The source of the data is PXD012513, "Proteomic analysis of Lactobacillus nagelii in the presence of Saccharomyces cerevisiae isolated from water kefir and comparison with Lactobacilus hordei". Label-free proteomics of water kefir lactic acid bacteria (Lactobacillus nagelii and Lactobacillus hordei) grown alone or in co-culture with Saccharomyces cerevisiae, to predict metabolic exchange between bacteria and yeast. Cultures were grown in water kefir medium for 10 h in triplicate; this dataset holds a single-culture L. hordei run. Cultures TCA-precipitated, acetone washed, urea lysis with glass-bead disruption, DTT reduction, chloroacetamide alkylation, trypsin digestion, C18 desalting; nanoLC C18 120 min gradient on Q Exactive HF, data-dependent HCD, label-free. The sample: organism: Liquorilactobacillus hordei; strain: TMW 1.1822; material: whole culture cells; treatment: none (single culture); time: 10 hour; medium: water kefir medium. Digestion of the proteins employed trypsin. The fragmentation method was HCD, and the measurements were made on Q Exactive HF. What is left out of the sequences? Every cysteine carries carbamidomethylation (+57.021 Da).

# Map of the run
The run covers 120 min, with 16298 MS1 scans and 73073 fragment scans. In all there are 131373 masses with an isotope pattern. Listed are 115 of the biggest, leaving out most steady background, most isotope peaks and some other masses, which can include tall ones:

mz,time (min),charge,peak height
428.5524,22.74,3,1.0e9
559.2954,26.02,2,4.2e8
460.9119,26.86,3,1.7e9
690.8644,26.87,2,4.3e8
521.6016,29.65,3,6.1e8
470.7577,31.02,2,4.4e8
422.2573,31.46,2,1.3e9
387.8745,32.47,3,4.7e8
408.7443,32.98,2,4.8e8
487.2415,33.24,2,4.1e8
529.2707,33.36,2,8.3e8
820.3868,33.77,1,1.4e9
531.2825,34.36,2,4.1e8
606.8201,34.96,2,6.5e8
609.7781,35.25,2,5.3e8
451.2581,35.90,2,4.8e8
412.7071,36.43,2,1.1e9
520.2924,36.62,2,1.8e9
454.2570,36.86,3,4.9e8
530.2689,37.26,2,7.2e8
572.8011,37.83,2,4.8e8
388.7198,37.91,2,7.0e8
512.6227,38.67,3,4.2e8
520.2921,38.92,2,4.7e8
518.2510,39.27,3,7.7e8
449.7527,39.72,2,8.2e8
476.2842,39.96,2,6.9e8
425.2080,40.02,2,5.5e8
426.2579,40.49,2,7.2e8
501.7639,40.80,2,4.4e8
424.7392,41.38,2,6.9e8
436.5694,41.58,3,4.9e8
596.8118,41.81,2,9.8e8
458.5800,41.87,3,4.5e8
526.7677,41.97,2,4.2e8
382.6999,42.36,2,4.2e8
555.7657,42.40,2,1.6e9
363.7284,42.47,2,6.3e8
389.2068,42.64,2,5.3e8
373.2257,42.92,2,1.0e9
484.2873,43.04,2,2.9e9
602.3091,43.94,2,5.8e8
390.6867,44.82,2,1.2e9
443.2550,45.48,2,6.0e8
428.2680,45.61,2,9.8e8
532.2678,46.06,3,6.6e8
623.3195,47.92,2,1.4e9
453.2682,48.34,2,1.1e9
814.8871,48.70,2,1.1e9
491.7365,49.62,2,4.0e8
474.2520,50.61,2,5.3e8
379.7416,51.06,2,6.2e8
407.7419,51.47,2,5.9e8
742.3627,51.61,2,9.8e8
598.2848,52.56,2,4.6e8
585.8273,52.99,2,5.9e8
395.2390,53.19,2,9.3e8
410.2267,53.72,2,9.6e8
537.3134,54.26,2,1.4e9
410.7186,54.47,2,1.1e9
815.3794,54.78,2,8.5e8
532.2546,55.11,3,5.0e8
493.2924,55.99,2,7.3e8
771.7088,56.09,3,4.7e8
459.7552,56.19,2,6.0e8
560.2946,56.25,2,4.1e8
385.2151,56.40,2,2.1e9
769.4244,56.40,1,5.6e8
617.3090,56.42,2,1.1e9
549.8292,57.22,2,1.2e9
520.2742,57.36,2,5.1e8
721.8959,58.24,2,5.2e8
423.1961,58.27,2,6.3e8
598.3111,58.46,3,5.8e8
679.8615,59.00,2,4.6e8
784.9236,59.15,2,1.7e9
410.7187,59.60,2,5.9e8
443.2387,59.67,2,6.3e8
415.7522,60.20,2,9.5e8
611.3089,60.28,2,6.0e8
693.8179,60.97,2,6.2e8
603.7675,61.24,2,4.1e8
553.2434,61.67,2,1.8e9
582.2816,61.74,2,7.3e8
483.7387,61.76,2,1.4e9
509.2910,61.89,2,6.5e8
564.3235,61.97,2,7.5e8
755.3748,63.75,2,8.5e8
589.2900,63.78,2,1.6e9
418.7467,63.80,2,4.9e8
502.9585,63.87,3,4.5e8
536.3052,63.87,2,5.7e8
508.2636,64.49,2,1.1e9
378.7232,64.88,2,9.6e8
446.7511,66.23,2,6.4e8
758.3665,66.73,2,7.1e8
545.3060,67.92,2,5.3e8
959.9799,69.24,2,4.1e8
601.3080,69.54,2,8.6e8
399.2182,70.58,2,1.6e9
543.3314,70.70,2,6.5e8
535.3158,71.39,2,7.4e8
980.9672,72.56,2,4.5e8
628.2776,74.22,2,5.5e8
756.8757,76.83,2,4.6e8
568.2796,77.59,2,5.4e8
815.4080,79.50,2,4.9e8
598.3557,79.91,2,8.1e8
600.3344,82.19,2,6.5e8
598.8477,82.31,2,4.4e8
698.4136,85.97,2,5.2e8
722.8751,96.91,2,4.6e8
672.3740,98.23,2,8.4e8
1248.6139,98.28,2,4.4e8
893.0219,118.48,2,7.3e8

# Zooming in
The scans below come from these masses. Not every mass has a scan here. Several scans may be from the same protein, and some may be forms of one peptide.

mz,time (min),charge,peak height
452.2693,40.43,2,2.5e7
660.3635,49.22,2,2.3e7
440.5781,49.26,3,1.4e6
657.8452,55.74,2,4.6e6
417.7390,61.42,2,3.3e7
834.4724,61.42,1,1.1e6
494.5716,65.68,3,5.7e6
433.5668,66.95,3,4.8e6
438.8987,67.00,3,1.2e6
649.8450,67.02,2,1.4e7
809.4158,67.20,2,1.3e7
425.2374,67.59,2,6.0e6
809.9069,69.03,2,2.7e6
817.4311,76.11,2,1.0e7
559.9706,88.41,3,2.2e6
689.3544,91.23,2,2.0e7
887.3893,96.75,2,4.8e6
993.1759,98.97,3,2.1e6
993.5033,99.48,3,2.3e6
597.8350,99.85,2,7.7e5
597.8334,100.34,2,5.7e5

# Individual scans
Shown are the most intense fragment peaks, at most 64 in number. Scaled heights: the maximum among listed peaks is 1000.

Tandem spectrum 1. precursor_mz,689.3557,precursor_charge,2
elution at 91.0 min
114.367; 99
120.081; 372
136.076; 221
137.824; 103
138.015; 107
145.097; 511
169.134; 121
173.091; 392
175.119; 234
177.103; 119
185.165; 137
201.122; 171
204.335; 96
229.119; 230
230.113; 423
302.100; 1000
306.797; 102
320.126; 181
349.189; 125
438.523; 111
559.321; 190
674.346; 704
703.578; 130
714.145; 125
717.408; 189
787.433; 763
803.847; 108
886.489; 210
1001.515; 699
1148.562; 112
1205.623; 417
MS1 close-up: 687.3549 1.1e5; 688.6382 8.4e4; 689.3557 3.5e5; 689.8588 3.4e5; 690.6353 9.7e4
Rank 1: TAGFDVIDLEAAR
Assignment confidence: 99%
Assignments:
114.367; 99 (none)
120.081; 372 (imm F)
136.076; 221 (none)
137.824; 103 (none)
138.015; 107 (none)
145.097; 511 (a2)
169.134; 121 (none)
173.091; 392 (b2)
175.119; 234 (y1)
177.103; 119 (none)
185.165; 137 (none)
201.122; 171 (internal ID-CO)
204.335; 96 (none)
229.119; 230 (internal ID)
230.113; 423 (b3)
302.100; 1000 (none)
306.797; 102 (none)
320.126; 181 (internal GFD)
349.189; 125 (none)
438.523; 111 (none)
559.321; 190 (y5)
674.346; 704 (y6)
703.578; 130 (none)
714.145; 125 (none)
717.408; 189 (none)
787.433; 763 (y7)
803.847; 108 (none)
886.489; 210 (y8)
1001.515; 699 (y9)
1148.562; 112 (none)
1205.623; 417 (y11)

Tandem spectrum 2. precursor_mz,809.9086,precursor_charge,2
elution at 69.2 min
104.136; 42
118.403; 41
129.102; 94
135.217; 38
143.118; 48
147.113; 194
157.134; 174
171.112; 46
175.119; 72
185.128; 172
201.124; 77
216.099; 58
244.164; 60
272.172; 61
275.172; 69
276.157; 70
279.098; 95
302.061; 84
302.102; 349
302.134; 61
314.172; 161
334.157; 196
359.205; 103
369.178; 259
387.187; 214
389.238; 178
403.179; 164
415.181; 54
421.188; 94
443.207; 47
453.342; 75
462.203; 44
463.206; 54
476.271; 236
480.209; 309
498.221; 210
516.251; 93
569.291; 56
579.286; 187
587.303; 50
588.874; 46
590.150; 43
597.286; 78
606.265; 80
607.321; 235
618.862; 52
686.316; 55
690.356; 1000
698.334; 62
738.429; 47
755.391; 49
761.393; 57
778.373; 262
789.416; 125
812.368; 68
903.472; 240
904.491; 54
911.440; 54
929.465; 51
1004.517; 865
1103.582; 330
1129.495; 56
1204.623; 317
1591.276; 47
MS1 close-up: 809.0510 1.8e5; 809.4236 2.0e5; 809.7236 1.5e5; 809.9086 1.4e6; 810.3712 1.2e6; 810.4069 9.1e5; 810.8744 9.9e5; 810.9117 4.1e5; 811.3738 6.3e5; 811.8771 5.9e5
Rank 1: EN[Deamidated]GLTVTNVPAYSPR
Assignment confidence: 98%
Assignments:
104.136; 42 (none)
118.403; 41 (none)
129.102; 94 (none)
135.217; 38 (none)
143.118; 48 (internal GL-CO)
147.113; 194 (none)
157.134; 174 (none)
171.112; 46 (internal GL)
175.119; 72 (y1)
185.128; 172 (none)
201.124; 77 (internal TV)
216.099; 58 (internal TN)
244.164; 60 (none)
272.172; 61 (y2)
275.172; 69 (none)
276.157; 70 (none)
279.098; 95 (none)
302.061; 84 (none)
302.102; 349 (b3)
302.134; 61 (none)
314.172; 161 (none)
334.157; 196 (none)
359.205; 103 (y3)
369.178; 259 (none)
387.187; 214 (a4)
389.238; 178 (none)
403.179; 164 (none)
415.181; 54 (b4)
421.188; 94 (none)
443.207; 47 (none)
453.342; 75 (none)
462.203; 44 (none)
463.206; 54 (none)
476.271; 236 (none)
480.209; 309 (none)
498.221; 210 (b5-H2O)
516.251; 93 (none)
569.291; 56 (none)
579.286; 187 (none)
587.303; 50 (none)
588.874; 46 (none)
590.150; 43 (none)
597.286; 78 (b6-H2O)
606.265; 80 (none)
607.321; 235 (none)
618.862; 52 (none)
686.316; 55 (none)
690.356; 1000 (y6)
698.334; 62 (b7-H2O)
738.429; 47 (none)
755.391; 49 (none)
761.393; 57 (none)
778.373; 262 (none)
789.416; 125 (y7)
812.368; 68 (b8-H2O)
903.472; 240 (y8)
904.491; 54 (none)
911.440; 54 (b9-H2O)
929.465; 51 (b9)
1004.517; 865 (y9)
1103.582; 330 (y10)
1129.495; 56 (none)
1204.623; 317 (y11)
1591.276; 47 (none)

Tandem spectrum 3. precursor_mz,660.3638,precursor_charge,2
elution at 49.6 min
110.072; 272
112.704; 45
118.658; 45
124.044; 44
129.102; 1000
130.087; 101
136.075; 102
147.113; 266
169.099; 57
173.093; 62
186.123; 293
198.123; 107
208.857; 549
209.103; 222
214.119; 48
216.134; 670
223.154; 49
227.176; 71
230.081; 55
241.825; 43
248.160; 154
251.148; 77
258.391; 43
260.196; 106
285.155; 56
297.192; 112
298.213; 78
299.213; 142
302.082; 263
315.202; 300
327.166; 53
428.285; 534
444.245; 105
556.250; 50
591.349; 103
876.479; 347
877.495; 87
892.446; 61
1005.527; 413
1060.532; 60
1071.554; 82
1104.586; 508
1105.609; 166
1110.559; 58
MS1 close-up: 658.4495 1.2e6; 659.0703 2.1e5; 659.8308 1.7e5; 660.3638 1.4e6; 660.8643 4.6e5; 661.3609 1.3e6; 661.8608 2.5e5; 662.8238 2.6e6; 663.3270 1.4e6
Rank 1: SKVEGEVYPALK
Assignment confidence: 99%
Assignments:
110.072; 272 (none)
112.704; 45 (none)
118.658; 45 (none)
124.044; 44 (none)
129.102; 1000 (y1-H2O)
130.087; 101 (y1-NH3)
136.075; 102 (imm Y)
147.113; 266 (y1)
169.099; 57 (internal PA)
173.093; 62 (none)
186.123; 293 (none)
198.123; 107 (b2-H2O)
208.857; 549 (none)
209.103; 222 (none)
214.119; 48 (none)
216.134; 670 (b2)
223.154; 49 (none)
227.176; 71 (none)
230.081; 55 (none)
241.825; 43 (none)
248.160; 154 (none)
251.148; 77 (none)
258.391; 43 (none)
260.196; 106 (y2)
285.155; 56 (none)
297.192; 112 (b3-H2O)
298.213; 78 (none)
299.213; 142 (none)
302.082; 263 (none)
315.202; 300 (b3)
327.166; 53 (none)
428.285; 534 (y4)
444.245; 105 (b4)
556.250; 50 (none)
591.349; 103 (y5)
876.479; 347 (y8)
877.495; 87 (none)
892.446; 61 (b8)
1005.527; 413 (y9)
1060.532; 60 (b10)
1071.554; 82 (none)
1104.586; 508 (y10)
1105.609; 166 (none)
1110.559; 58 (none)

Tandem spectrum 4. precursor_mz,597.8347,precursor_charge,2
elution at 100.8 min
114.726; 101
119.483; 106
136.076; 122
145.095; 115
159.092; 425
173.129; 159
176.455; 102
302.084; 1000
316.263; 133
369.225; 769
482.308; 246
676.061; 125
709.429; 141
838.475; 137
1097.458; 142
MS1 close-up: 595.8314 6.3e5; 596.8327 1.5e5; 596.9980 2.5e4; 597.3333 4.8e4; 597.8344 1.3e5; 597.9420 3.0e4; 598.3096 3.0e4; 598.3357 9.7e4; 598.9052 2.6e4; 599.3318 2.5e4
Rank 1: IGWENILPPR
Assignment confidence: 45%
Alternatives: LGWENLLPPR (45%)
Assignments (top candidate):
114.726; 101 (none)
119.483; 106 (none)
136.076; 122 (none)
145.095; 115 (none)
159.092; 425 (imm W)
173.129; 159 (none)
176.455; 102 (none)
302.084; 1000 (none)
316.263; 133 (none)
369.225; 769 (y3)
482.308; 246 (y4)
676.061; 125 (none)
709.429; 141 (y6)
838.475; 137 (y7)
1097.458; 142 (none)

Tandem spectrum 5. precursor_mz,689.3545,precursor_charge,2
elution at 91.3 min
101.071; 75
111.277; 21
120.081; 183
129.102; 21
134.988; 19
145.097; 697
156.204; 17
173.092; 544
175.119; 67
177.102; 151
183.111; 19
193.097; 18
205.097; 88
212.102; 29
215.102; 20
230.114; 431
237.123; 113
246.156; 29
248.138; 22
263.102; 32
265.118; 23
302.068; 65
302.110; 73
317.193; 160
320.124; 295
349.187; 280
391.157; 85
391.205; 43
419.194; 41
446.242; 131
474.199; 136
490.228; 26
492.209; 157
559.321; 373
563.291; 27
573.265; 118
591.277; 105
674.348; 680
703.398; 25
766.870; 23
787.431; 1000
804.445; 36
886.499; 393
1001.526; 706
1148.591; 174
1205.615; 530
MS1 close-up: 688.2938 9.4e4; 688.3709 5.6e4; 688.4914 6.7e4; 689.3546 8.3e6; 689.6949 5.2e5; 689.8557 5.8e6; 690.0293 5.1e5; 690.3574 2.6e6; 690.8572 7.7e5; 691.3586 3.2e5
The same precursor as scan 1 and at about the same time. The peaks in common include that scan's b3, y1, y5, y6, y7, y8, y9 and y11.
Rank 1: TAGFDVIDLEAAR
Assignment confidence: 99%
Assignments:
101.071; 75 (none)
111.277; 21 (none)
120.081; 183 (imm F)
129.102; 21 (none)
134.988; 19 (none)
145.097; 697 (a2)
156.204; 17 (none)
173.092; 544 (b2)
175.119; 67 (y1)
177.102; 151 (internal GF-CO)
183.111; 19 (none)
193.097; 18 (none)
205.097; 88 (internal GF)
212.102; 29 (b3-H2O)
215.102; 20 (internal DV)
230.114; 431 (b3)
237.123; 113 (none)
246.156; 29 (y2)
248.138; 22 (none)
263.102; 32 (internal FD)
265.118; 23 (none)
302.068; 65 (none)
302.110; 73 (none)
317.193; 160 (y3)
320.124; 295 (internal GFD)
349.187; 280 (none)
391.157; 85 (none)
391.205; 43 (none)
419.194; 41 (internal GFDV)
446.242; 131 (none)
474.199; 136 (b5-H2O)
490.228; 26 (none)
492.209; 157 (b5)
559.321; 373 (y5)
563.291; 27 (none)
573.265; 118 (b6-H2O)
591.277; 105 (b6)
674.348; 680 (y6)
703.398; 25 (none)
766.870; 23 (none)
787.431; 1000 (y7)
804.445; 36 (none)
886.499; 393 (y8)
1001.526; 706 (y9)
1148.591; 174 (y10)
1205.615; 530 (y11)

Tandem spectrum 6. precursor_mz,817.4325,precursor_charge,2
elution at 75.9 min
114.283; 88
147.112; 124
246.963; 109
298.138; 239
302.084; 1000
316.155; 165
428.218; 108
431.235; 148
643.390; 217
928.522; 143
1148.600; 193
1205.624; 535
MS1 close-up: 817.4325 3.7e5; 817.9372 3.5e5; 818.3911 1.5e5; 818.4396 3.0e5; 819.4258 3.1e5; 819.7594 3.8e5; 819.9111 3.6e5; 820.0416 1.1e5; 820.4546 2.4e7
Rank 1: VSELGGYDGIVIQQR
Assignment confidence: 90%
Assignments:
114.283; 88 (none)
147.112; 124 (none)
246.963; 109 (none)
298.138; 239 (b3-H2O)
302.084; 1000 (none)
316.155; 165 (b3)
428.218; 108 (none)
431.235; 148 (y3)
643.390; 217 (y5)
928.522; 143 (y8)
1148.600; 193 (y10)
1205.624; 535 (y11)

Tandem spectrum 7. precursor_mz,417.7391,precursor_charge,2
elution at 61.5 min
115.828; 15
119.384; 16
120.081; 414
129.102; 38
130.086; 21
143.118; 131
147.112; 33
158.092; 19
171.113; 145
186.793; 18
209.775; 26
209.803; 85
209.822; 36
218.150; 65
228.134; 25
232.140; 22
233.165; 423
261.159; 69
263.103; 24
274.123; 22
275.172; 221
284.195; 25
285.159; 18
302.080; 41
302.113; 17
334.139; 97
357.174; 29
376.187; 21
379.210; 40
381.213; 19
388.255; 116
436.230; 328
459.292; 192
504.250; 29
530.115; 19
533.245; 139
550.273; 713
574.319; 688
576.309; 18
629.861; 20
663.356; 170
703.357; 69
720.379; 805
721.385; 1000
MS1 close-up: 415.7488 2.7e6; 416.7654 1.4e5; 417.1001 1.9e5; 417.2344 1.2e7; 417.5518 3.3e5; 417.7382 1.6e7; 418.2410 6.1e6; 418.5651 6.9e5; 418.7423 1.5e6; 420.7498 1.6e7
Rank 1: IFDALGAK
Assignment confidence: 99%
Assignments:
115.828; 15 (none)
119.384; 16 (none)
120.081; 414 (imm F)
129.102; 38 (y1-H2O)
130.086; 21 (y1-NH3)
143.118; 131 (internal LG-CO)
147.112; 33 (y1)
158.092; 19 (none)
171.113; 145 (internal LG)
186.793; 18 (none)
209.775; 26 (none)
209.803; 85 (none)
209.822; 36 (none)
218.150; 65 (y2)
228.134; 25 (none)
232.140; 22 (none)
233.165; 423 (a2)
261.159; 69 (b2)
263.103; 24 (internal FD)
274.123; 22 (none)
275.172; 221 (y3)
284.195; 25 (none)
285.159; 18 (none)
302.080; 41 (none)
302.113; 17 (none)
334.139; 97 (internal FDA)
357.174; 29 (internal DALG)
376.187; 21 (b3)
379.210; 40 (none)
381.213; 19 (none)
388.255; 116 (y4)
436.230; 328 (none)
459.292; 192 (y5)
504.250; 29 (none)
530.115; 19 (none)
533.245; 139 (none)
550.273; 713 (none)
574.319; 688 (y6)
576.309; 18 (none)
629.861; 20 (none)
663.356; 170 (none)
703.357; 69 (none)
720.379; 805 (none)
721.385; 1000 (y7)

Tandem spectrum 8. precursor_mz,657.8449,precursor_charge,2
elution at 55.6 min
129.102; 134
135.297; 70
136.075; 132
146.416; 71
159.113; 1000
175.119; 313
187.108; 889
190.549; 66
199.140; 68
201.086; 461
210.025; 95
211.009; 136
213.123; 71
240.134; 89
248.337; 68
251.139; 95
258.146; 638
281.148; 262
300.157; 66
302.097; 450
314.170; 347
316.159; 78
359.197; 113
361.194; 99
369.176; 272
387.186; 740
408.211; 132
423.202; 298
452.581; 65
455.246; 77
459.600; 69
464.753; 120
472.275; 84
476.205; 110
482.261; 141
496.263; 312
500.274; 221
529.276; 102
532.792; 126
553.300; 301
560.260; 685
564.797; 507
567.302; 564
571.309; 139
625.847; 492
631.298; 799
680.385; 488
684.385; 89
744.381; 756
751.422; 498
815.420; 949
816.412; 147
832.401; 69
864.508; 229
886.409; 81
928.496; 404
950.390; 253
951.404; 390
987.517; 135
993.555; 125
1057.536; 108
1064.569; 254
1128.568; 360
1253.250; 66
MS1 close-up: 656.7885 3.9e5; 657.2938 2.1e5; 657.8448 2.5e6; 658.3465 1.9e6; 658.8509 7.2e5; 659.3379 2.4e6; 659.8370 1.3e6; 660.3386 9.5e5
Rank 1: SVAELALAHTM[Oxidation]R
Assignment confidence: 99%
Assignments:
129.102; 134 (none)
135.297; 70 (none)
136.075; 132 (none)
146.416; 71 (none)
159.113; 1000 (a2)
175.119; 313 (y1)
187.108; 889 (b2)
190.549; 66 (none)
199.140; 68 (none)
201.086; 461 (internal AE)
210.025; 95 (none)
211.009; 136 (none)
213.123; 71 (none)
240.134; 89 (b3-H2O)
248.337; 68 (none)
251.139; 95 (none)
258.146; 638 (b3)
281.148; 262 (none)
300.157; 66 (internal VAE)
302.097; 450 (none)
314.170; 347 (internal AEL)
316.159; 78 (none)
359.197; 113 (none)
361.194; 99 (none)
369.176; 272 (b4-H2O)
387.186; 740 (b4)
408.211; 132 (y7^2)
423.202; 298 (y3)
452.581; 65 (none)
455.246; 77 (none)
459.600; 69 (none)
464.753; 120 (y8^2)
472.275; 84 (a5)
476.205; 110 (none)
482.261; 141 (b5-H2O)
496.263; 312 (y4-CH4SO)
500.274; 221 (b5)
529.276; 102 (y9^2)
532.792; 126 (y10-CH4SO^2)
553.300; 301 (b6-H2O)
560.260; 685 (y4)
564.797; 507 (y10^2)
567.302; 564 (y5-CH4SO)
571.309; 139 (b6)
625.847; 492 (precursor-CH4SO^2)
631.298; 799 (y5)
680.385; 488 (y6-CH4SO)
684.385; 89 (b7)
744.381; 756 (y6)
751.422; 498 (y7-CH4SO)
815.420; 949 (y7)
816.412; 147 (none)
832.401; 69 (none)
864.508; 229 (y8-CH4SO)
886.409; 81 (none)
928.496; 404 (y8)
950.390; 253 (none)
951.404; 390 (none)
987.517; 135 (none)
993.555; 125 (b10)
1057.536; 108 (y9)
1064.569; 254 (none)
1128.568; 360 (y10)
1253.250; 66 (none)

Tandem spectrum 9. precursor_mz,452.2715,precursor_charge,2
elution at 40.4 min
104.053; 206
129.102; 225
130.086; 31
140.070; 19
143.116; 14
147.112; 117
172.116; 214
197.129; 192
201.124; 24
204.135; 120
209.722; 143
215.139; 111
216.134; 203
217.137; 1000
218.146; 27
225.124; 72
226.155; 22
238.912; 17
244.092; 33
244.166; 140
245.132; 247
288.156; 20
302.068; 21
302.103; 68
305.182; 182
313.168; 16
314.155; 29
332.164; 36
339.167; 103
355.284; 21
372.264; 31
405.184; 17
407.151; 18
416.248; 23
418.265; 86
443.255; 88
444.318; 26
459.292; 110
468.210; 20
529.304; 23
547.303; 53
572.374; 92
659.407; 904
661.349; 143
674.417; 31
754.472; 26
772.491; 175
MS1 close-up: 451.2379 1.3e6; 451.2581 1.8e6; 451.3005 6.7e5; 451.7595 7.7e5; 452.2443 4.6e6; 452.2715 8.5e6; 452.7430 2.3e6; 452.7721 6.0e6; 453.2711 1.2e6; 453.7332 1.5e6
Rank 1: MLSLSKPK
Assignment confidence: 99%
Assignments:
104.053; 206 (imm M)
129.102; 225 (y1-H2O)
130.086; 31 (y1-NH3)
140.070; 19 (none)
143.116; 14 (none)
147.112; 117 (y1)
172.116; 214 (none)
197.129; 192 (none)
201.124; 24 (internal LS)
204.135; 120 (none)
209.722; 143 (none)
215.139; 111 (none)
216.134; 203 (internal SK)
217.137; 1000 (a2)
218.146; 27 (none)
225.124; 72 (none)
226.155; 22 (y2-H2O)
238.912; 17 (none)
244.092; 33 (none)
244.166; 140 (y2)
245.132; 247 (b2)
288.156; 20 (internal SLS)
302.068; 21 (none)
302.103; 68 (none)
305.182; 182 (none)
313.168; 16 (none)
314.155; 29 (b3-H2O)
332.164; 36 (b3)
339.167; 103 (none)
355.284; 21 (none)
372.264; 31 (y3)
405.184; 17 (none)
407.151; 18 (none)
416.248; 23 (internal SLSK)
418.265; 86 (none)
443.255; 88 (none)
444.318; 26 (none)
459.292; 110 (y4)
468.210; 20 (none)
529.304; 23 (none)
547.303; 53 (none)
572.374; 92 (y5)
659.407; 904 (y6)
661.349; 143 (none)
674.417; 31 (none)
754.472; 26 (none)
772.491; 175 (y7)

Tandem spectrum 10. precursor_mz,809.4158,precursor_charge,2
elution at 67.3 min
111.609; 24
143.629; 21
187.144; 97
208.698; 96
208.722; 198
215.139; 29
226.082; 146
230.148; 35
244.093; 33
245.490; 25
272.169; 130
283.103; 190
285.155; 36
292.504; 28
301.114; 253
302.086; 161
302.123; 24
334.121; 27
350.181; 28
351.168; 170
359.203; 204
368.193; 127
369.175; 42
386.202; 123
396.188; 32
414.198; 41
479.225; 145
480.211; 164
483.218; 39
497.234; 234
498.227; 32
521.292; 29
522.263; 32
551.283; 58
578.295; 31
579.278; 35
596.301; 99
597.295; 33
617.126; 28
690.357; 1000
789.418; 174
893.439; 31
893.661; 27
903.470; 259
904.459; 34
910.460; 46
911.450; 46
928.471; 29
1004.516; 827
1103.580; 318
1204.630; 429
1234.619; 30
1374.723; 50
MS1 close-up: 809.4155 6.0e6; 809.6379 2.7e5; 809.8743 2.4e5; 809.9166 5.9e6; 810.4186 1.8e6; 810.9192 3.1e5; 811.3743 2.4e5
Compared with scan 2, this peptide measures about 0.99 Da lighter. Shared peaks include scan 2's y2, y3, y6, y7, y8, y9, y10 and y11. Moved by the same mass: that scan's b3 to 301.11, b4 to 414.20, b9 to 928.47.
Rank 1: ENGLTVTNVPAYSPR
Assignment confidence: 99%
Assignments:
111.609; 24 (none)
143.629; 21 (none)
187.144; 97 (internal LT-CO)
208.698; 96 (none)
208.722; 198 (none)
215.139; 29 (internal LT)
226.082; 146 (b2-H2O)
230.148; 35 (none)
244.093; 33 (b2)
245.490; 25 (none)
272.169; 130 (y2)
283.103; 190 (b3-H2O)
285.155; 36 (internal NGL)
292.504; 28 (none)
301.114; 253 (b3)
302.086; 161 (none)
302.123; 24 (none)
334.121; 27 (none)
350.181; 28 (none)
351.168; 170 (none)
359.203; 204 (y3)
368.193; 127 (none)
369.175; 42 (none)
386.202; 123 (a4)
396.188; 32 (b4-H2O)
414.198; 41 (b4)
479.225; 145 (none)
480.211; 164 (none)
483.218; 39 (none)
497.234; 234 (b5-H2O)
498.227; 32 (b5-NH3)
521.292; 29 (none)
522.263; 32 (y4)
551.283; 58 (none)
578.295; 31 (none)
579.278; 35 (none)
596.301; 99 (b6-H2O)
597.295; 33 (b6-NH3)
617.126; 28 (none)
690.357; 1000 (y6)
789.418; 174 (y7)
893.439; 31 (none)
893.661; 27 (none)
903.470; 259 (y8)
904.459; 34 (none)
910.460; 46 (b9-H2O)
911.450; 46 (b9-NH3)
928.471; 29 (b9)
1004.516; 827 (y9)
1103.580; 318 (y10)
1204.630; 429 (y11)
1234.619; 30 (none)
1374.723; 50 (y13)

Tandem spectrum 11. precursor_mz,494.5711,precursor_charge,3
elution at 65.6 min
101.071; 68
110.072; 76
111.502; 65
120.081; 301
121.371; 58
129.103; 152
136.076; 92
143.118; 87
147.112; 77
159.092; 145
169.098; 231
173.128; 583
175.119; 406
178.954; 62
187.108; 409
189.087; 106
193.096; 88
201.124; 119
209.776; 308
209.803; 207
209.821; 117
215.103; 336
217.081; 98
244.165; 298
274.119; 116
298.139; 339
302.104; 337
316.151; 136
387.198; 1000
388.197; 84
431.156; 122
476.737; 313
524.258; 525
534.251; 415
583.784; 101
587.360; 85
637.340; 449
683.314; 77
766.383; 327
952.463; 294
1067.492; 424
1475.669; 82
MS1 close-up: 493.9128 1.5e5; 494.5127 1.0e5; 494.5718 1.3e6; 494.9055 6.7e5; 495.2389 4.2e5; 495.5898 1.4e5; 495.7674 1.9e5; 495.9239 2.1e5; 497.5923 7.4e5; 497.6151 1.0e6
Rank 1: VDTVDWELHPDR
Assignment confidence: 99%
Assignments:
101.071; 68 (none)
110.072; 76 (imm H)
111.502; 65 (none)
120.081; 301 (none)
121.371; 58 (none)
129.103; 152 (none)
136.076; 92 (none)
143.118; 87 (none)
147.112; 77 (none)
159.092; 145 (imm W)
169.098; 231 (none)
173.128; 583 (internal TV-CO)
175.119; 406 (y1)
178.954; 62 (none)
187.108; 409 (a2)
189.087; 106 (internal DT-CO)
193.096; 88 (none)
201.124; 119 (internal TV)
209.776; 308 (none)
209.803; 207 (none)
209.821; 117 (none)
215.103; 336 (b2)
217.081; 98 (internal DT)
244.165; 298 (none)
274.119; 116 (none)
298.139; 339 (b3-H2O)
302.104; 337 (none)
316.151; 136 (b3)
387.198; 1000 (y3)
388.197; 84 (none)
431.156; 122 (internal DWE)
476.737; 313 (y7^2)
524.258; 525 (y4)
534.251; 415 (y8^2)
583.784; 101 (y9^2)
587.360; 85 (none)
637.340; 449 (y5)
683.314; 77 (y11-NH3^2)
766.383; 327 (y6)
952.463; 294 (y7)
1067.492; 424 (y8)
1475.669; 82 (none)

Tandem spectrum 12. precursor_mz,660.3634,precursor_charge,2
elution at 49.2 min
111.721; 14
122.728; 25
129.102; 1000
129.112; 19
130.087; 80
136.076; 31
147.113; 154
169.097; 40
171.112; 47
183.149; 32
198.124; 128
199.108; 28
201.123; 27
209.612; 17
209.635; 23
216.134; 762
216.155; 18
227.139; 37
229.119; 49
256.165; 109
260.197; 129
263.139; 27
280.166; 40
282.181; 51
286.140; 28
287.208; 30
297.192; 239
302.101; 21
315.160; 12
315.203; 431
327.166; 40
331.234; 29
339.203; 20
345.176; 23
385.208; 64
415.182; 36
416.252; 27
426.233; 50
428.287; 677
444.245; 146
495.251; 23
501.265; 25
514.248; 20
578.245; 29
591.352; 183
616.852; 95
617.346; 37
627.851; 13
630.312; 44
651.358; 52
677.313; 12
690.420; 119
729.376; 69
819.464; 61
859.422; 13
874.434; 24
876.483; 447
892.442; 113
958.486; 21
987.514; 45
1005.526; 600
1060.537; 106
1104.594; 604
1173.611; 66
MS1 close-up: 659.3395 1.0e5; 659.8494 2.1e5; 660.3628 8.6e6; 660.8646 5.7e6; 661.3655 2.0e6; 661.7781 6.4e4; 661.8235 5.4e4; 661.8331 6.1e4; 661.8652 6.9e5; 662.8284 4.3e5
Same precursor as scan 3 and at about the same time. Recurring here: scan 3's b10, y1, y2, y4, y5, y8, y9 and y10.
Rank 1: SKVEGEVYPALK
Assignment confidence: 99%
Assignments:
111.721; 14 (none)
122.728; 25 (none)
129.102; 1000 (y1-H2O)
129.112; 19 (none)
130.087; 80 (y1-NH3)
136.076; 31 (imm Y)
147.113; 154 (y1)
169.097; 40 (internal PA)
171.112; 47 (none)
183.149; 32 (none)
198.124; 128 (b2-H2O)
199.108; 28 (b2-NH3)
201.123; 27 (internal VE-CO)
209.612; 17 (none)
209.635; 23 (none)
216.134; 762 (b2)
216.155; 18 (none)
227.139; 37 (none)
229.119; 49 (internal VE)
256.165; 109 (none)
260.197; 129 (y2)
263.139; 27 (internal VY)
280.166; 40 (none)
282.181; 51 (internal PAL)
286.140; 28 (internal VEG)
287.208; 30 (a3)
297.192; 239 (b3-H2O)
302.101; 21 (none)
315.160; 12 (none)
315.203; 431 (b3)
327.166; 40 (none)
331.234; 29 (y3)
339.203; 20 (none)
345.176; 23 (none)
385.208; 64 (none)
415.182; 36 (internal VEGE)
416.252; 27 (a4)
426.233; 50 (b4-H2O)
428.287; 677 (y4)
444.245; 146 (b4)
495.251; 23 (b9^2)
501.265; 25 (b5)
514.248; 20 (none)
578.245; 29 (none)
591.352; 183 (y5)
616.852; 95 (y11^2)
617.346; 37 (none)
627.851; 13 (none)
630.312; 44 (b6)
651.358; 52 (precursor-H2O^2)
677.313; 12 (none)
690.420; 119 (y6)
729.376; 69 (b7)
819.464; 61 (y7)
859.422; 13 (none)
874.434; 24 (b8-H2O)
876.483; 447 (y8)
892.442; 113 (b8)
958.486; 21 (none)
987.514; 45 (y9-H2O)
1005.526; 600 (y9)
1060.537; 106 (b10)
1104.594; 604 (y10)
1173.611; 66 (b11)

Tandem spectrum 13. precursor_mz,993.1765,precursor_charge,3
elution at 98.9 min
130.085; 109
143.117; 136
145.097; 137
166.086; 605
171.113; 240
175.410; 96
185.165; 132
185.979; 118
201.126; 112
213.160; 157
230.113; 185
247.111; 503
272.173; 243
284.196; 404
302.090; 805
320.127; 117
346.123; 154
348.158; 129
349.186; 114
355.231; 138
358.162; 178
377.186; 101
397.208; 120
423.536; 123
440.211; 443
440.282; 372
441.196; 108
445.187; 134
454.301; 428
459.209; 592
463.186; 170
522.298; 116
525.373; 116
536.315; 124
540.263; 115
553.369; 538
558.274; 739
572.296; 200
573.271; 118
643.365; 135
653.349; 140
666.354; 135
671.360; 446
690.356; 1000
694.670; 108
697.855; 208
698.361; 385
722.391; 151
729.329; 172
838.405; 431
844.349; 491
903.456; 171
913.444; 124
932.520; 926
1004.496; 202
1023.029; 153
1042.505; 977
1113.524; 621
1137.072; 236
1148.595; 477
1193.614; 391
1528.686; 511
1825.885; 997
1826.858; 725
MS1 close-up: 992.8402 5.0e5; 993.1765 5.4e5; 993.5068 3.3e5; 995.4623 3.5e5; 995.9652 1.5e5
Rank 1: TAGFDVIDLEAARENGLTVTNVPAYSPR isolated at M+1
Assignment confidence: 90%
Assignments:
130.085; 109 (none)
143.117; 136 (none)
145.097; 137 (a2)
166.086; 605 (none)
171.113; 240 (none)
175.410; 96 (none)
185.165; 132 (none)
185.979; 118 (none)
201.126; 112 (none)
213.160; 157 (none)
230.113; 185 (b3)
247.111; 503 (none)
272.173; 243 (y2)
284.196; 404 (none)
302.090; 805 (none)
320.127; 117 (none)
346.123; 154 (none)
348.158; 129 (none)
349.186; 114 (a4)
355.231; 138 (none)
358.162; 178 (none)
377.186; 101 (b4)
397.208; 120 (none)
423.536; 123 (none)
440.211; 443 (none)
440.282; 372 (none)
441.196; 108 (none)
445.187; 134 (none)
454.301; 428 (none)
459.209; 592 (none)
463.186; 170 (none)
522.298; 116 (none)
525.373; 116 (none)
536.315; 124 (none)
540.263; 115 (none)
553.369; 538 (none)
558.274; 739 (none)
572.296; 200 (none)
573.271; 118 (b6-H2O)
643.365; 135 (none)
653.349; 140 (none)
666.354; 135 (none)
671.360; 446 (none)
690.356; 1000 (y6)
694.670; 108 (none)
697.855; 208 (none)
698.361; 385 (none)
722.391; 151 (none)
729.329; 172 (none)
838.405; 431 (none)
844.349; 491 (none)
903.456; 171 (y8)
913.444; 124 (none)
932.520; 926 (none)
1004.496; 202 (none)
1023.029; 153 (y19^2)
1042.505; 977 (none)
1113.524; 621 (none)
1137.072; 236 (y21^2)
1148.595; 477 (none)
1193.614; 391 (y22^2)
1528.686; 511 (none)
1825.885; 997 (none)
1826.858; 725 (none)

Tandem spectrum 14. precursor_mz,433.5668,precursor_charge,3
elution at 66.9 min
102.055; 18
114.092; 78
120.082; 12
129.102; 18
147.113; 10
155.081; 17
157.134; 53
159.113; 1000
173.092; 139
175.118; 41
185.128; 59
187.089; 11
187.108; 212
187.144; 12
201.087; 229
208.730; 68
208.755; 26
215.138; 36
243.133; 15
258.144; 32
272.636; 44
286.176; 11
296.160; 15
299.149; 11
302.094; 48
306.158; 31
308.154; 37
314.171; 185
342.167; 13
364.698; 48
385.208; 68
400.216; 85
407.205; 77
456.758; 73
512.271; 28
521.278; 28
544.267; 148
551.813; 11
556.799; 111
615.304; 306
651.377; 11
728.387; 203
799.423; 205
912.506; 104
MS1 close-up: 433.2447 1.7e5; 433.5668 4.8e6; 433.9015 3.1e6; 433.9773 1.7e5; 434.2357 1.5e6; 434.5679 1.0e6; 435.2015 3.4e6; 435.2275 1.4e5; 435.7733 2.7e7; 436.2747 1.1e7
Relative to scan 8, this peptide measures about 16.00 Da lighter. The peaks in common include that scan's b2, b3 and y1. Shifted by that mass: that scan's y3 to 407.21, y4 to 544.27, y5 to 615.30, y6 to 728.39, y7 to 799.42.
Rank 1: SVAELALAHTMR
Assignment confidence: 99%
Assignments:
102.055; 18 (imm E)
114.092; 78 (none)
120.082; 12 (none)
129.102; 18 (none)
147.113; 10 (none)
155.081; 17 (none)
157.134; 53 (internal LA-CO)
159.113; 1000 (a2)
173.092; 139 (internal AE-CO)
175.118; 41 (y1)
185.128; 59 (internal LA)
187.089; 11 (none)
187.108; 212 (b2)
187.144; 12 (none)
201.087; 229 (internal AE)
208.730; 68 (none)
208.755; 26 (none)
215.138; 36 (internal EL-CO)
243.133; 15 (internal EL)
258.144; 32 (b3)
272.636; 44 (y4^2)
286.176; 11 (none)
296.160; 15 (internal AEL-H2O)
299.149; 11 (y5-H2O^2)
302.094; 48 (none)
306.158; 31 (y2)
308.154; 37 (y5^2)
314.171; 185 (internal AEL)
342.167; 13 (none)
364.698; 48 (y6^2)
385.208; 68 (internal AELA)
400.216; 85 (y7^2)
407.205; 77 (y3)
456.758; 73 (y8^2)
512.271; 28 (y9-H2O^2)
521.278; 28 (y9^2)
544.267; 148 (y4)
551.813; 11 (none)
556.799; 111 (y10^2)
615.304; 306 (y5)
651.377; 11 (none)
728.387; 203 (y6)
799.423; 205 (y7)
912.506; 104 (y8)

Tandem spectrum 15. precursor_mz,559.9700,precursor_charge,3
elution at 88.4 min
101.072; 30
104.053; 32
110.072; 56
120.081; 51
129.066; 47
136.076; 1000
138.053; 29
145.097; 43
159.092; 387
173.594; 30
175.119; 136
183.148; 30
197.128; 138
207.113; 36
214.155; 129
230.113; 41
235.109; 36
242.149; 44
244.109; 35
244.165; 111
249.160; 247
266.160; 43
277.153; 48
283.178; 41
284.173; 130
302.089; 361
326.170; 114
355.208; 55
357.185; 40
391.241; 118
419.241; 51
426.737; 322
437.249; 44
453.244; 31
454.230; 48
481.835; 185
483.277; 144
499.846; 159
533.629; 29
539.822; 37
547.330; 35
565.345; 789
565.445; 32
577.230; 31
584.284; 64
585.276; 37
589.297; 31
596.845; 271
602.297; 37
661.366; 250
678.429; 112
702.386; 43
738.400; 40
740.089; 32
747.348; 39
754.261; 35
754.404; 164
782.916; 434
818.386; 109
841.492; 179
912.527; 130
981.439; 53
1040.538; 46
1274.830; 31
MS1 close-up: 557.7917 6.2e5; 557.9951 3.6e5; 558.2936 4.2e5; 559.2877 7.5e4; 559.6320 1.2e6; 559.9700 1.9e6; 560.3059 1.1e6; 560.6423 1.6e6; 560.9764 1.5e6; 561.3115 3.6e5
Rank 1: LGWENLLPPRTPER
Assignment confidence: 90%
Assignments:
101.072; 30 (none)
104.053; 32 (none)
110.072; 56 (none)
120.081; 51 (none)
129.066; 47 (none)
136.076; 1000 (none)
138.053; 29 (none)
145.097; 43 (none)
159.092; 387 (imm W)
173.594; 30 (none)
175.119; 136 (y1)
183.148; 30 (none)
197.128; 138 (none)
207.113; 36 (none)
214.155; 129 (none)
230.113; 41 (none)
235.109; 36 (none)
242.149; 44 (none)
244.109; 35 (none)
244.165; 111 (none)
249.160; 247 (none)
266.160; 43 (none)
277.153; 48 (none)
283.178; 41 (none)
284.173; 130 (none)
302.089; 361 (none)
326.170; 114 (none)
355.208; 55 (none)
357.185; 40 (none)
391.241; 118 (none)
419.241; 51 (none)
426.737; 322 (y7^2)
437.249; 44 (none)
453.244; 31 (none)
454.230; 48 (none)
481.835; 185 (none)
483.277; 144 (y8^2)
499.846; 159 (none)
533.629; 29 (none)
539.822; 37 (y9^2)
547.330; 35 (none)
565.345; 789 (none)
565.445; 32 (none)
577.230; 31 (none)
584.284; 64 (none)
585.276; 37 (none)
589.297; 31 (none)
596.845; 271 (y10^2)
602.297; 37 (none)
661.366; 250 (y11^2)
678.429; 112 (none)
702.386; 43 (none)
738.400; 40 (none)
740.089; 32 (none)
747.348; 39 (none)
754.261; 35 (none)
754.404; 164 (y12^2)
782.916; 434 (y13^2)
818.386; 109 (none)
841.492; 179 (none)
912.527; 130 (none)
981.439; 53 (none)
1040.538; 46 (none)
1274.830; 31 (none)
Probable second peptide in the scan: QITAGMYAYLPLAHK (3+), giving b2 = 242.15, y2 = 284.17, y3 = 355.21, y5 = 565.35, b6 = 602.30, y6 = 678.43, y7 = 841.49, y8 = 912.53

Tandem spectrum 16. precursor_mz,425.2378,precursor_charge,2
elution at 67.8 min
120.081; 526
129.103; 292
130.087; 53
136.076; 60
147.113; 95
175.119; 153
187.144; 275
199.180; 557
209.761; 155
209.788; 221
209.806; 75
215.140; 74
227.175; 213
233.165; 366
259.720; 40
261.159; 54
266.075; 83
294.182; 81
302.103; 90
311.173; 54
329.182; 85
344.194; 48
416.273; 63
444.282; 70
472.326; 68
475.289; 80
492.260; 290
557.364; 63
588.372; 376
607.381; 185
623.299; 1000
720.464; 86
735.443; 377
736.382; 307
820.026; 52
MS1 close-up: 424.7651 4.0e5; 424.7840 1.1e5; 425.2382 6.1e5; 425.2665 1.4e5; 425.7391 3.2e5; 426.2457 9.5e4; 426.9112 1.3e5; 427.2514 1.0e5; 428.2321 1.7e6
Rank 1: ILMMSVR
Assignment confidence: 75%
Assignments:
120.081; 526 (none)
129.103; 292 (none)
130.087; 53 (none)
136.076; 60 (none)
147.113; 95 (none)
175.119; 153 (y1)
187.144; 275 (none)
199.180; 557 (a2)
209.761; 155 (none)
209.788; 221 (none)
209.806; 75 (none)
215.140; 74 (none)
227.175; 213 (b2)
233.165; 366 (none)
259.720; 40 (none)
261.159; 54 (none)
266.075; 83 (none)
294.182; 81 (none)
302.103; 90 (none)
311.173; 54 (none)
329.182; 85 (none)
344.194; 48 (y3-NH3)
416.273; 63 (none)
444.282; 70 (none)
472.326; 68 (none)
475.289; 80 (none)
492.260; 290 (y4)
557.364; 63 (none)
588.372; 376 (none)
607.381; 185 (none)
623.299; 1000 (y5)
720.464; 86 (none)
735.443; 377 (none)
736.382; 307 (y6)
820.026; 52 (none)

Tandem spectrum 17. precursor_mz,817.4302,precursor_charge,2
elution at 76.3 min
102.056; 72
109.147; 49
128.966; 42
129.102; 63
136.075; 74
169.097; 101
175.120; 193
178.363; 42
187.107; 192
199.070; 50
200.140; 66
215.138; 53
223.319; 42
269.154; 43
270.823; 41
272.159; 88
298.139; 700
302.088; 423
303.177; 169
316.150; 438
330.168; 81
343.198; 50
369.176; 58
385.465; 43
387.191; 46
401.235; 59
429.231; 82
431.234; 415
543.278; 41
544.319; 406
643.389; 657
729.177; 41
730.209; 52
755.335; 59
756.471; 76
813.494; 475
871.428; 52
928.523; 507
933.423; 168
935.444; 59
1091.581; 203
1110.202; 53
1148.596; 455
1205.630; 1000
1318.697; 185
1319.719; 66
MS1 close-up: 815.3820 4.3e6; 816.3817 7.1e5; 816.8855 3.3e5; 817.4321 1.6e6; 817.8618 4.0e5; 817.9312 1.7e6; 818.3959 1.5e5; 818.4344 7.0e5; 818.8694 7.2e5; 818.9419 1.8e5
The same precursor as scan 6 and at about the same time. The peaks in common include scan 6's b3, y3, y5, y8, y10 and y11.
Rank 1: VSELGGYDGIVIQQR
Assignment confidence: 99%
Assignments:
102.056; 72 (imm E)
109.147; 49 (none)
128.966; 42 (none)
129.102; 63 (none)
136.075; 74 (imm Y)
169.097; 101 (b2-H2O)
175.120; 193 (y1)
178.363; 42 (none)
187.107; 192 (b2)
199.070; 50 (none)
200.140; 66 (none)
215.138; 53 (none)
223.319; 42 (none)
269.154; 43 (none)
270.823; 41 (none)
272.159; 88 (none)
298.139; 700 (b3-H2O)
302.088; 423 (none)
303.177; 169 (y2)
316.150; 438 (b3)
330.168; 81 (internal SEL)
343.198; 50 (none)
369.176; 58 (none)
385.465; 43 (none)
387.191; 46 (none)
401.235; 59 (none)
429.231; 82 (b4)
431.234; 415 (y3)
543.278; 41 (b6)
544.319; 406 (y4)
643.389; 657 (y5)
729.177; 41 (none)
730.209; 52 (none)
755.335; 59 (none)
756.471; 76 (y6)
813.494; 475 (y7)
871.428; 52 (none)
928.523; 507 (y8)
933.423; 168 (none)
935.444; 59 (none)
1091.581; 203 (y9)
1110.202; 53 (none)
1148.596; 455 (y10)
1205.630; 1000 (y11)
1318.697; 185 (y12)
1319.719; 66 (none)

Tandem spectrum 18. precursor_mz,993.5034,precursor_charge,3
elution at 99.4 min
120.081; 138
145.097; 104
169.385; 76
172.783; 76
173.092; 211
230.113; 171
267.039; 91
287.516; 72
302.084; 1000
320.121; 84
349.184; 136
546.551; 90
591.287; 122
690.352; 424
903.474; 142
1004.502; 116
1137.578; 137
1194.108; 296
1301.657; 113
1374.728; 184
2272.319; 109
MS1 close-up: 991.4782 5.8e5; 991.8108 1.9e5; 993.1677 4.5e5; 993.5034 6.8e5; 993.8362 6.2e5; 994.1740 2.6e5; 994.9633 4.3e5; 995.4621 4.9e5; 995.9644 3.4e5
Rank 1: TAGFDVIDLEAAREN[Deamidated]GLTVTNVPAYSPR isolated at M+1
Assignment confidence: 90%
Assignments:
120.081; 138 (imm F)
145.097; 104 (a2)
169.385; 76 (none)
172.783; 76 (none)
173.092; 211 (b2)
230.113; 171 (b3)
267.039; 91 (none)
287.516; 72 (none)
302.084; 1000 (none)
320.121; 84 (internal GFD)
349.184; 136 (none)
546.551; 90 (none)
591.287; 122 (b6)
690.352; 424 (y6)
903.474; 142 (y8)
1004.502; 116 (y9)
1137.578; 137 (y21^2)
1194.108; 296 (y22^2)
1301.657; 113 (b25-NH3^2)
1374.728; 184 (y13)
2272.319; 109 (none)

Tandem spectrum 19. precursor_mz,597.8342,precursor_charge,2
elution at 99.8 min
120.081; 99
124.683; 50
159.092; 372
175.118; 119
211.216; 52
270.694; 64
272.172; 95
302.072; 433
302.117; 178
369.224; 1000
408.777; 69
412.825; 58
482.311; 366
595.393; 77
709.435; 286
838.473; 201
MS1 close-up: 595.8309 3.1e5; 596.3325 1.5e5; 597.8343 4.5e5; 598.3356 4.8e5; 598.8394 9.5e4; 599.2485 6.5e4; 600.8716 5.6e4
Rank 1: IGWENILPPR
Assignment confidence: 50%
Alternatives: LGWENLLPPR (50%)
Assignments (top candidate):
120.081; 99 (none)
124.683; 50 (none)
159.092; 372 (imm W)
175.118; 119 (y1)
211.216; 52 (none)
270.694; 64 (none)
272.172; 95 (y2)
302.072; 433 (none)
302.117; 178 (none)
369.224; 1000 (y3)
408.777; 69 (none)
412.825; 58 (none)
482.311; 366 (y4)
595.393; 77 (y5)
709.435; 286 (y6)
838.473; 201 (y7)

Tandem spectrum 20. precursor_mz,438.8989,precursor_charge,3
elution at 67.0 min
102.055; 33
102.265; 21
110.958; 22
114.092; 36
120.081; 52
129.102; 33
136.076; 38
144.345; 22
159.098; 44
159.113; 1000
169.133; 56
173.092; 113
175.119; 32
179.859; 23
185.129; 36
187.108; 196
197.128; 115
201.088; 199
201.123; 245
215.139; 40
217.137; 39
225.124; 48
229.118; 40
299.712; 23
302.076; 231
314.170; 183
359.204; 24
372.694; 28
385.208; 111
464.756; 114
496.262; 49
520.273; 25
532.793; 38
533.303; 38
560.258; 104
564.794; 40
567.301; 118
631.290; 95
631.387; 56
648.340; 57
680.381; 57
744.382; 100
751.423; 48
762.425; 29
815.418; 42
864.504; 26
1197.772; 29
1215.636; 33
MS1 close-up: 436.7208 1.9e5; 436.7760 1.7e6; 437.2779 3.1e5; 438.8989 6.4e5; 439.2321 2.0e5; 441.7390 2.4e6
Same neutral mass as scan 8, in a different charge state, but 11 min later. Shared peaks include that scan's b2, y1, y4, y6, y7, y8^2 and y10^2.
Rank 1: SVAELALAHTM[Oxidation]R
Assignment confidence: 99%
Assignments:
102.055; 33 (imm E)
102.265; 21 (none)
110.958; 22 (none)
114.092; 36 (none)
120.081; 52 (none)
129.102; 33 (none)
136.076; 38 (none)
144.345; 22 (none)
159.098; 44 (none)
159.113; 1000 (a2)
169.133; 56 (none)
173.092; 113 (internal AE-CO)
175.119; 32 (y1)
179.859; 23 (none)
185.129; 36 (internal LA)
187.108; 196 (b2)
197.128; 115 (none)
201.088; 199 (internal AE)
201.123; 245 (none)
215.139; 40 (none)
217.137; 39 (none)
225.124; 48 (none)
229.118; 40 (none)
299.712; 23 (none)
302.076; 231 (none)
314.170; 183 (internal AEL)
359.204; 24 (y3-CH4SO)
372.694; 28 (y6^2)
385.208; 111 (internal AELA)
464.756; 114 (y8^2)
496.262; 49 (y4-CH4SO)
520.273; 25 (y9-H2O^2)
532.793; 38 (y10-CH4SO^2)
533.303; 38 (none)
560.258; 104 (y4)
564.794; 40 (y10^2)
567.301; 118 (y5-CH4SO)
631.290; 95 (none)
631.387; 56 (none)
648.340; 57 (none)
680.381; 57 (y6-CH4SO)
744.382; 100 (y6)
751.423; 48 (y7-CH4SO)
762.425; 29 (none)
815.418; 42 (y7)
864.504; 26 (y8-CH4SO)
1197.772; 29 (none)
1215.636; 33 (none)

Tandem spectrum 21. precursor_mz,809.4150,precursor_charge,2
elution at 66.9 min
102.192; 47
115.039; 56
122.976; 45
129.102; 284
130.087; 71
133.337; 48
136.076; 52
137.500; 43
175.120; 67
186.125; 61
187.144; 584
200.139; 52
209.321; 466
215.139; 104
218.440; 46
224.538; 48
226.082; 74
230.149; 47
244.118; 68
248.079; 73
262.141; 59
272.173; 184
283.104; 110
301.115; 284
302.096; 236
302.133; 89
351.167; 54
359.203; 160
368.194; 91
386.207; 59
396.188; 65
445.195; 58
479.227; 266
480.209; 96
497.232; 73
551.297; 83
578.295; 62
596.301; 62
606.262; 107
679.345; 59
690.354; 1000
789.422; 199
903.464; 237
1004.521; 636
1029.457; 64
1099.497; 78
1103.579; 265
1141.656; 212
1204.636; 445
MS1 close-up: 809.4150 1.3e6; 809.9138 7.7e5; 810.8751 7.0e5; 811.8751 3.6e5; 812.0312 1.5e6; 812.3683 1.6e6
Same precursor as scan 10 and at about the same time. Recurring here: scan 10's y2, y3, y6, y7, y8, y9, y10 and y11.
Rank 1: ENGLTVTNVPAYSPR
Assignment confidence: 99%
Assignments:
102.192; 47 (none)
115.039; 56 (none)
122.976; 45 (none)
129.102; 284 (none)
130.087; 71 (none)
133.337; 48 (none)
136.076; 52 (imm Y)
137.500; 43 (none)
175.120; 67 (y1)
186.125; 61 (none)
187.144; 584 (internal LT-CO)
200.139; 52 (none)
209.321; 466 (none)
215.139; 104 (internal LT)
218.440; 46 (none)
224.538; 48 (none)
226.082; 74 (b2-H2O)
230.149; 47 (none)
244.118; 68 (none)
248.079; 73 (none)
262.141; 59 (none)
272.173; 184 (y2)
283.104; 110 (b3-H2O)
301.115; 284 (b3)
302.096; 236 (none)
302.133; 89 (none)
351.167; 54 (none)
359.203; 160 (y3)
368.194; 91 (none)
386.207; 59 (y7-H2O^2)
396.188; 65 (b4-H2O)
445.195; 58 (none)
479.227; 266 (none)
480.209; 96 (none)
497.232; 73 (b5-H2O)
551.297; 83 (none)
578.295; 62 (none)
596.301; 62 (b6-H2O)
606.262; 107 (none)
679.345; 59 (none)
690.354; 1000 (y6)
789.422; 199 (y7)
903.464; 237 (y8)
1004.521; 636 (y9)
1029.457; 64 (none)
1099.497; 78 (none)
1103.579; 265 (y10)
1141.656; 212 (none)
1204.636; 445 (y11)

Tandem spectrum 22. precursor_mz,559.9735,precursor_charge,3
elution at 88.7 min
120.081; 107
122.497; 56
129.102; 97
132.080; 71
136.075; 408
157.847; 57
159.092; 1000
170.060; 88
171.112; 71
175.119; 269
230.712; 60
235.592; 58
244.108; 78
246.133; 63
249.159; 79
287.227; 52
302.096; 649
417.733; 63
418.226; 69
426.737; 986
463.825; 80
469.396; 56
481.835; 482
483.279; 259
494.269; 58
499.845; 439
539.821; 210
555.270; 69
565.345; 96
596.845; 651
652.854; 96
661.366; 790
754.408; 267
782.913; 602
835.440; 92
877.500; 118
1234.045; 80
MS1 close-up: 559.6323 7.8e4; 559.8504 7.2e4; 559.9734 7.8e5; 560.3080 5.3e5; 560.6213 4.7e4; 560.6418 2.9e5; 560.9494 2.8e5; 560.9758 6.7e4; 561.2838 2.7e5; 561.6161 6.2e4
The same precursor as scan 15 and at about the same time. Recurring here: scan 15's y1, y7^2, y8^2, y9^2, y10^2, y11^2, y12^2 and y13^2.
Rank 1: LGWENLLPPRTPER
Assignment confidence: 99%
Assignments:
120.081; 107 (none)
122.497; 56 (none)
129.102; 97 (none)
132.080; 71 (none)
136.075; 408 (none)
157.847; 57 (none)
159.092; 1000 (imm W)
170.060; 88 (none)
171.112; 71 (b2)
175.119; 269 (y1)
230.712; 60 (none)
235.592; 58 (none)
244.108; 78 (internal GW)
246.133; 63 (none)
249.159; 79 (none)
287.227; 52 (none)
302.096; 649 (none)
417.733; 63 (y7-H2O^2)
418.226; 69 (y7-NH3^2)
426.737; 986 (y7^2)
463.825; 80 (none)
469.396; 56 (none)
481.835; 482 (none)
483.279; 259 (y8^2)
494.269; 58 (none)
499.845; 439 (none)
539.821; 210 (y9^2)
555.270; 69 (none)
565.345; 96 (none)
596.845; 651 (y10^2)
652.854; 96 (y11-NH3^2)
661.366; 790 (y11^2)
754.408; 267 (y12^2)
782.913; 602 (y13^2)
835.440; 92 (y7-NH3)
877.500; 118 (none)
1234.045; 80 (none)

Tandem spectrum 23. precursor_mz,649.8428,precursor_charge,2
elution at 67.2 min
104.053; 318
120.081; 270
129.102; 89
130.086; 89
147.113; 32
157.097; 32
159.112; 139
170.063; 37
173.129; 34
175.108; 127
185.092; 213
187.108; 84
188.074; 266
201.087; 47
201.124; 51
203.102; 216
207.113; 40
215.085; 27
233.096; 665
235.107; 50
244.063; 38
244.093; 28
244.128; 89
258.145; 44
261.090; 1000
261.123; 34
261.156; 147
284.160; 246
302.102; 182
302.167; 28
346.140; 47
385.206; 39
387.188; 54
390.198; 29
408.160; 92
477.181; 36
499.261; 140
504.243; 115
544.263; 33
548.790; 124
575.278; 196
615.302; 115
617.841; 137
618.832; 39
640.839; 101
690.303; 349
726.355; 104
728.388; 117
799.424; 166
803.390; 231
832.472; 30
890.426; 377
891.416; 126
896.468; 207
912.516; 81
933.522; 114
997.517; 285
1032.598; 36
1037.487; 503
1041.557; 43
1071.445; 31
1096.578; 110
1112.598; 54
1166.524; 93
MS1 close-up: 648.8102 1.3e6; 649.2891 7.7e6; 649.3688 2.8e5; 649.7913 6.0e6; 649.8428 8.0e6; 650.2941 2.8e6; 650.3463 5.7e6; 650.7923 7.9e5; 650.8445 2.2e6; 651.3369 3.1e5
The same neutral mass as scan 14, in a different charge state and at about the same time. Recurring here: that scan's b2, b3, y4, y5, y6, y7 and y8.
Rank 1: SVAELALAHTMR
Assignment confidence: 90%
Assignments:
104.053; 318 (imm M)
120.081; 270 (none)
129.102; 89 (none)
130.086; 89 (none)
147.113; 32 (none)
157.097; 32 (none)
159.112; 139 (a2)
170.063; 37 (none)
173.129; 34 (none)
175.108; 127 (none)
185.092; 213 (none)
187.108; 84 (b2)
188.074; 266 (none)
201.087; 47 (none)
201.124; 51 (none)
203.102; 216 (none)
207.113; 40 (none)
215.085; 27 (none)
233.096; 665 (none)
235.107; 50 (none)
244.063; 38 (none)
244.093; 28 (none)
244.128; 89 (none)
258.145; 44 (b3)
261.090; 1000 (none)
261.123; 34 (none)
261.156; 147 (none)
284.160; 246 (none)
302.102; 182 (none)
302.167; 28 (none)
346.140; 47 (none)
385.206; 39 (none)
387.188; 54 (b4)
390.198; 29 (none)
408.160; 92 (none)
477.181; 36 (none)
499.261; 140 (none)
504.243; 115 (none)
544.263; 33 (y4)
548.790; 124 (none)
575.278; 196 (none)
615.302; 115 (y5)
617.841; 137 (none)
618.832; 39 (none)
640.839; 101 (precursor-H2O^2)
690.303; 349 (none)
726.355; 104 (none)
728.388; 117 (y6)
799.424; 166 (y7)
803.390; 231 (none)
832.472; 30 (none)
890.426; 377 (none)
891.416; 126 (none)
896.468; 207 (none)
912.516; 81 (y8)
933.522; 114 (none)
997.517; 285 (none)
1032.598; 36 (none)
1037.487; 503 (none)
1041.557; 43 (y9)
1071.445; 31 (none)
1096.578; 110 (none)
1112.598; 54 (y10)
1166.524; 93 (none)
Probable second peptide in the scan: MEFSLDANENK (2+), giving y1 = 147.11, b2 = 261.09, y2 = 261.16, y3 = 390.20, b3 = 408.16, y4 = 504.24, y5 = 575.28, y6 = 690.30, y7 = 803.39, y8 = 890.43, y9 = 1037.49

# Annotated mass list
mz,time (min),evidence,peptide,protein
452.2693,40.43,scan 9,MLSLSKPK,DUF1440 domain-containing protein (A0A3S6QQM4)
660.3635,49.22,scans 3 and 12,SKVEGEVYPALK,Lactate dehydrogenase (A0A3Q8CBB8)
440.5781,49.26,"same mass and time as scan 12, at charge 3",SKVEGEVYPALK,Lactate dehydrogenase (A0A3Q8CBB8)
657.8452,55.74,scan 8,SVAELALAHTM[Oxidation]R,Lactate dehydrogenase (A0A3Q8CBB8)
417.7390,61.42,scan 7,IFDALGAK,Lactate dehydrogenase (A0A3Q8CBB8)
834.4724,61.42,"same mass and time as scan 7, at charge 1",IFDALGAK,Lactate dehydrogenase (A0A3Q8CBB8)
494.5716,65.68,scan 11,VDTVDWELHPDR,Lactate dehydrogenase (A0A3Q8CBB8)
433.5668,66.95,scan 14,SVAELALAHTMR,Lactate dehydrogenase (A0A3Q8CBB8)
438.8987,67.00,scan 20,SVAELALAHTM[Oxidation]R,Lactate dehydrogenase (A0A3Q8CBB8)
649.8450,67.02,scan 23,SVAELALAHTMR,Lactate dehydrogenase (A0A3Q8CBB8)
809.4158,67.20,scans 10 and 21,ENGLTVTNVPAYSPR,Lactate dehydrogenase (A0A3Q8CBB8)
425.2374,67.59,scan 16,ILMMSVR (uncertain),"Lactate dehydrogenase (A0A3Q8CBB8), if the peptide is right"
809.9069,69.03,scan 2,EN[Deamidated]GLTVTNVPAYSPR,Lactate dehydrogenase (A0A3Q8CBB8)
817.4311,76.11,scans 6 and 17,VSELGGYDGIVIQQR,Lactate dehydrogenase (A0A3Q8CBB8)
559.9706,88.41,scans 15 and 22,LGWENLLPPRTPER,a variant or close relative of DUF1440 domain-containing protein (A0A3S6QQM4)
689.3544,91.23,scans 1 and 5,TAGFDVIDLEAAR,Lactate dehydrogenase (A0A3Q8CBB8)
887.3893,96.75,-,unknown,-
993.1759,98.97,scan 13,TAGFDVIDLEAARENGLTVTNVPAYSPR isolated at M+1,Lactate dehydrogenase (A0A3Q8CBB8)
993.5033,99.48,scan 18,TAGFDVIDLEAAREN[Deamidated]GLTVTNVPAYSPR isolated at M+1,Lactate dehydrogenase (A0A3Q8CBB8)
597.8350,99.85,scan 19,IGWENILPPR (I or L uncertain),DUF1440 domain-containing protein (A0A3S6QQM4)
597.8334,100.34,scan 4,IGWENILPPR (I or L uncertain),DUF1440 domain-containing protein (A0A3S6QQM4)

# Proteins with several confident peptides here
- Scans 1, 2, 3, 5, 6, 7, 8, 10, 11, 12, 13, 14, 17, 18, 20, 21 and 23: 8 peptides of Lactate dehydrogenase (BSQ49_02390, A0A3Q8CBB8, Liquorilactobacillus hordei). These scans cover residues 27-65, 76-115 and 162-169 of its 328 residues. Scan 16 may belong here too.
- Scans 4, 9, 15, 19 and 22: 3 peptides of DUF1440 domain-containing protein (BSQ49_09430, A0A3S6QQM4, Liquorilactobacillus hordei) or of its close relatives.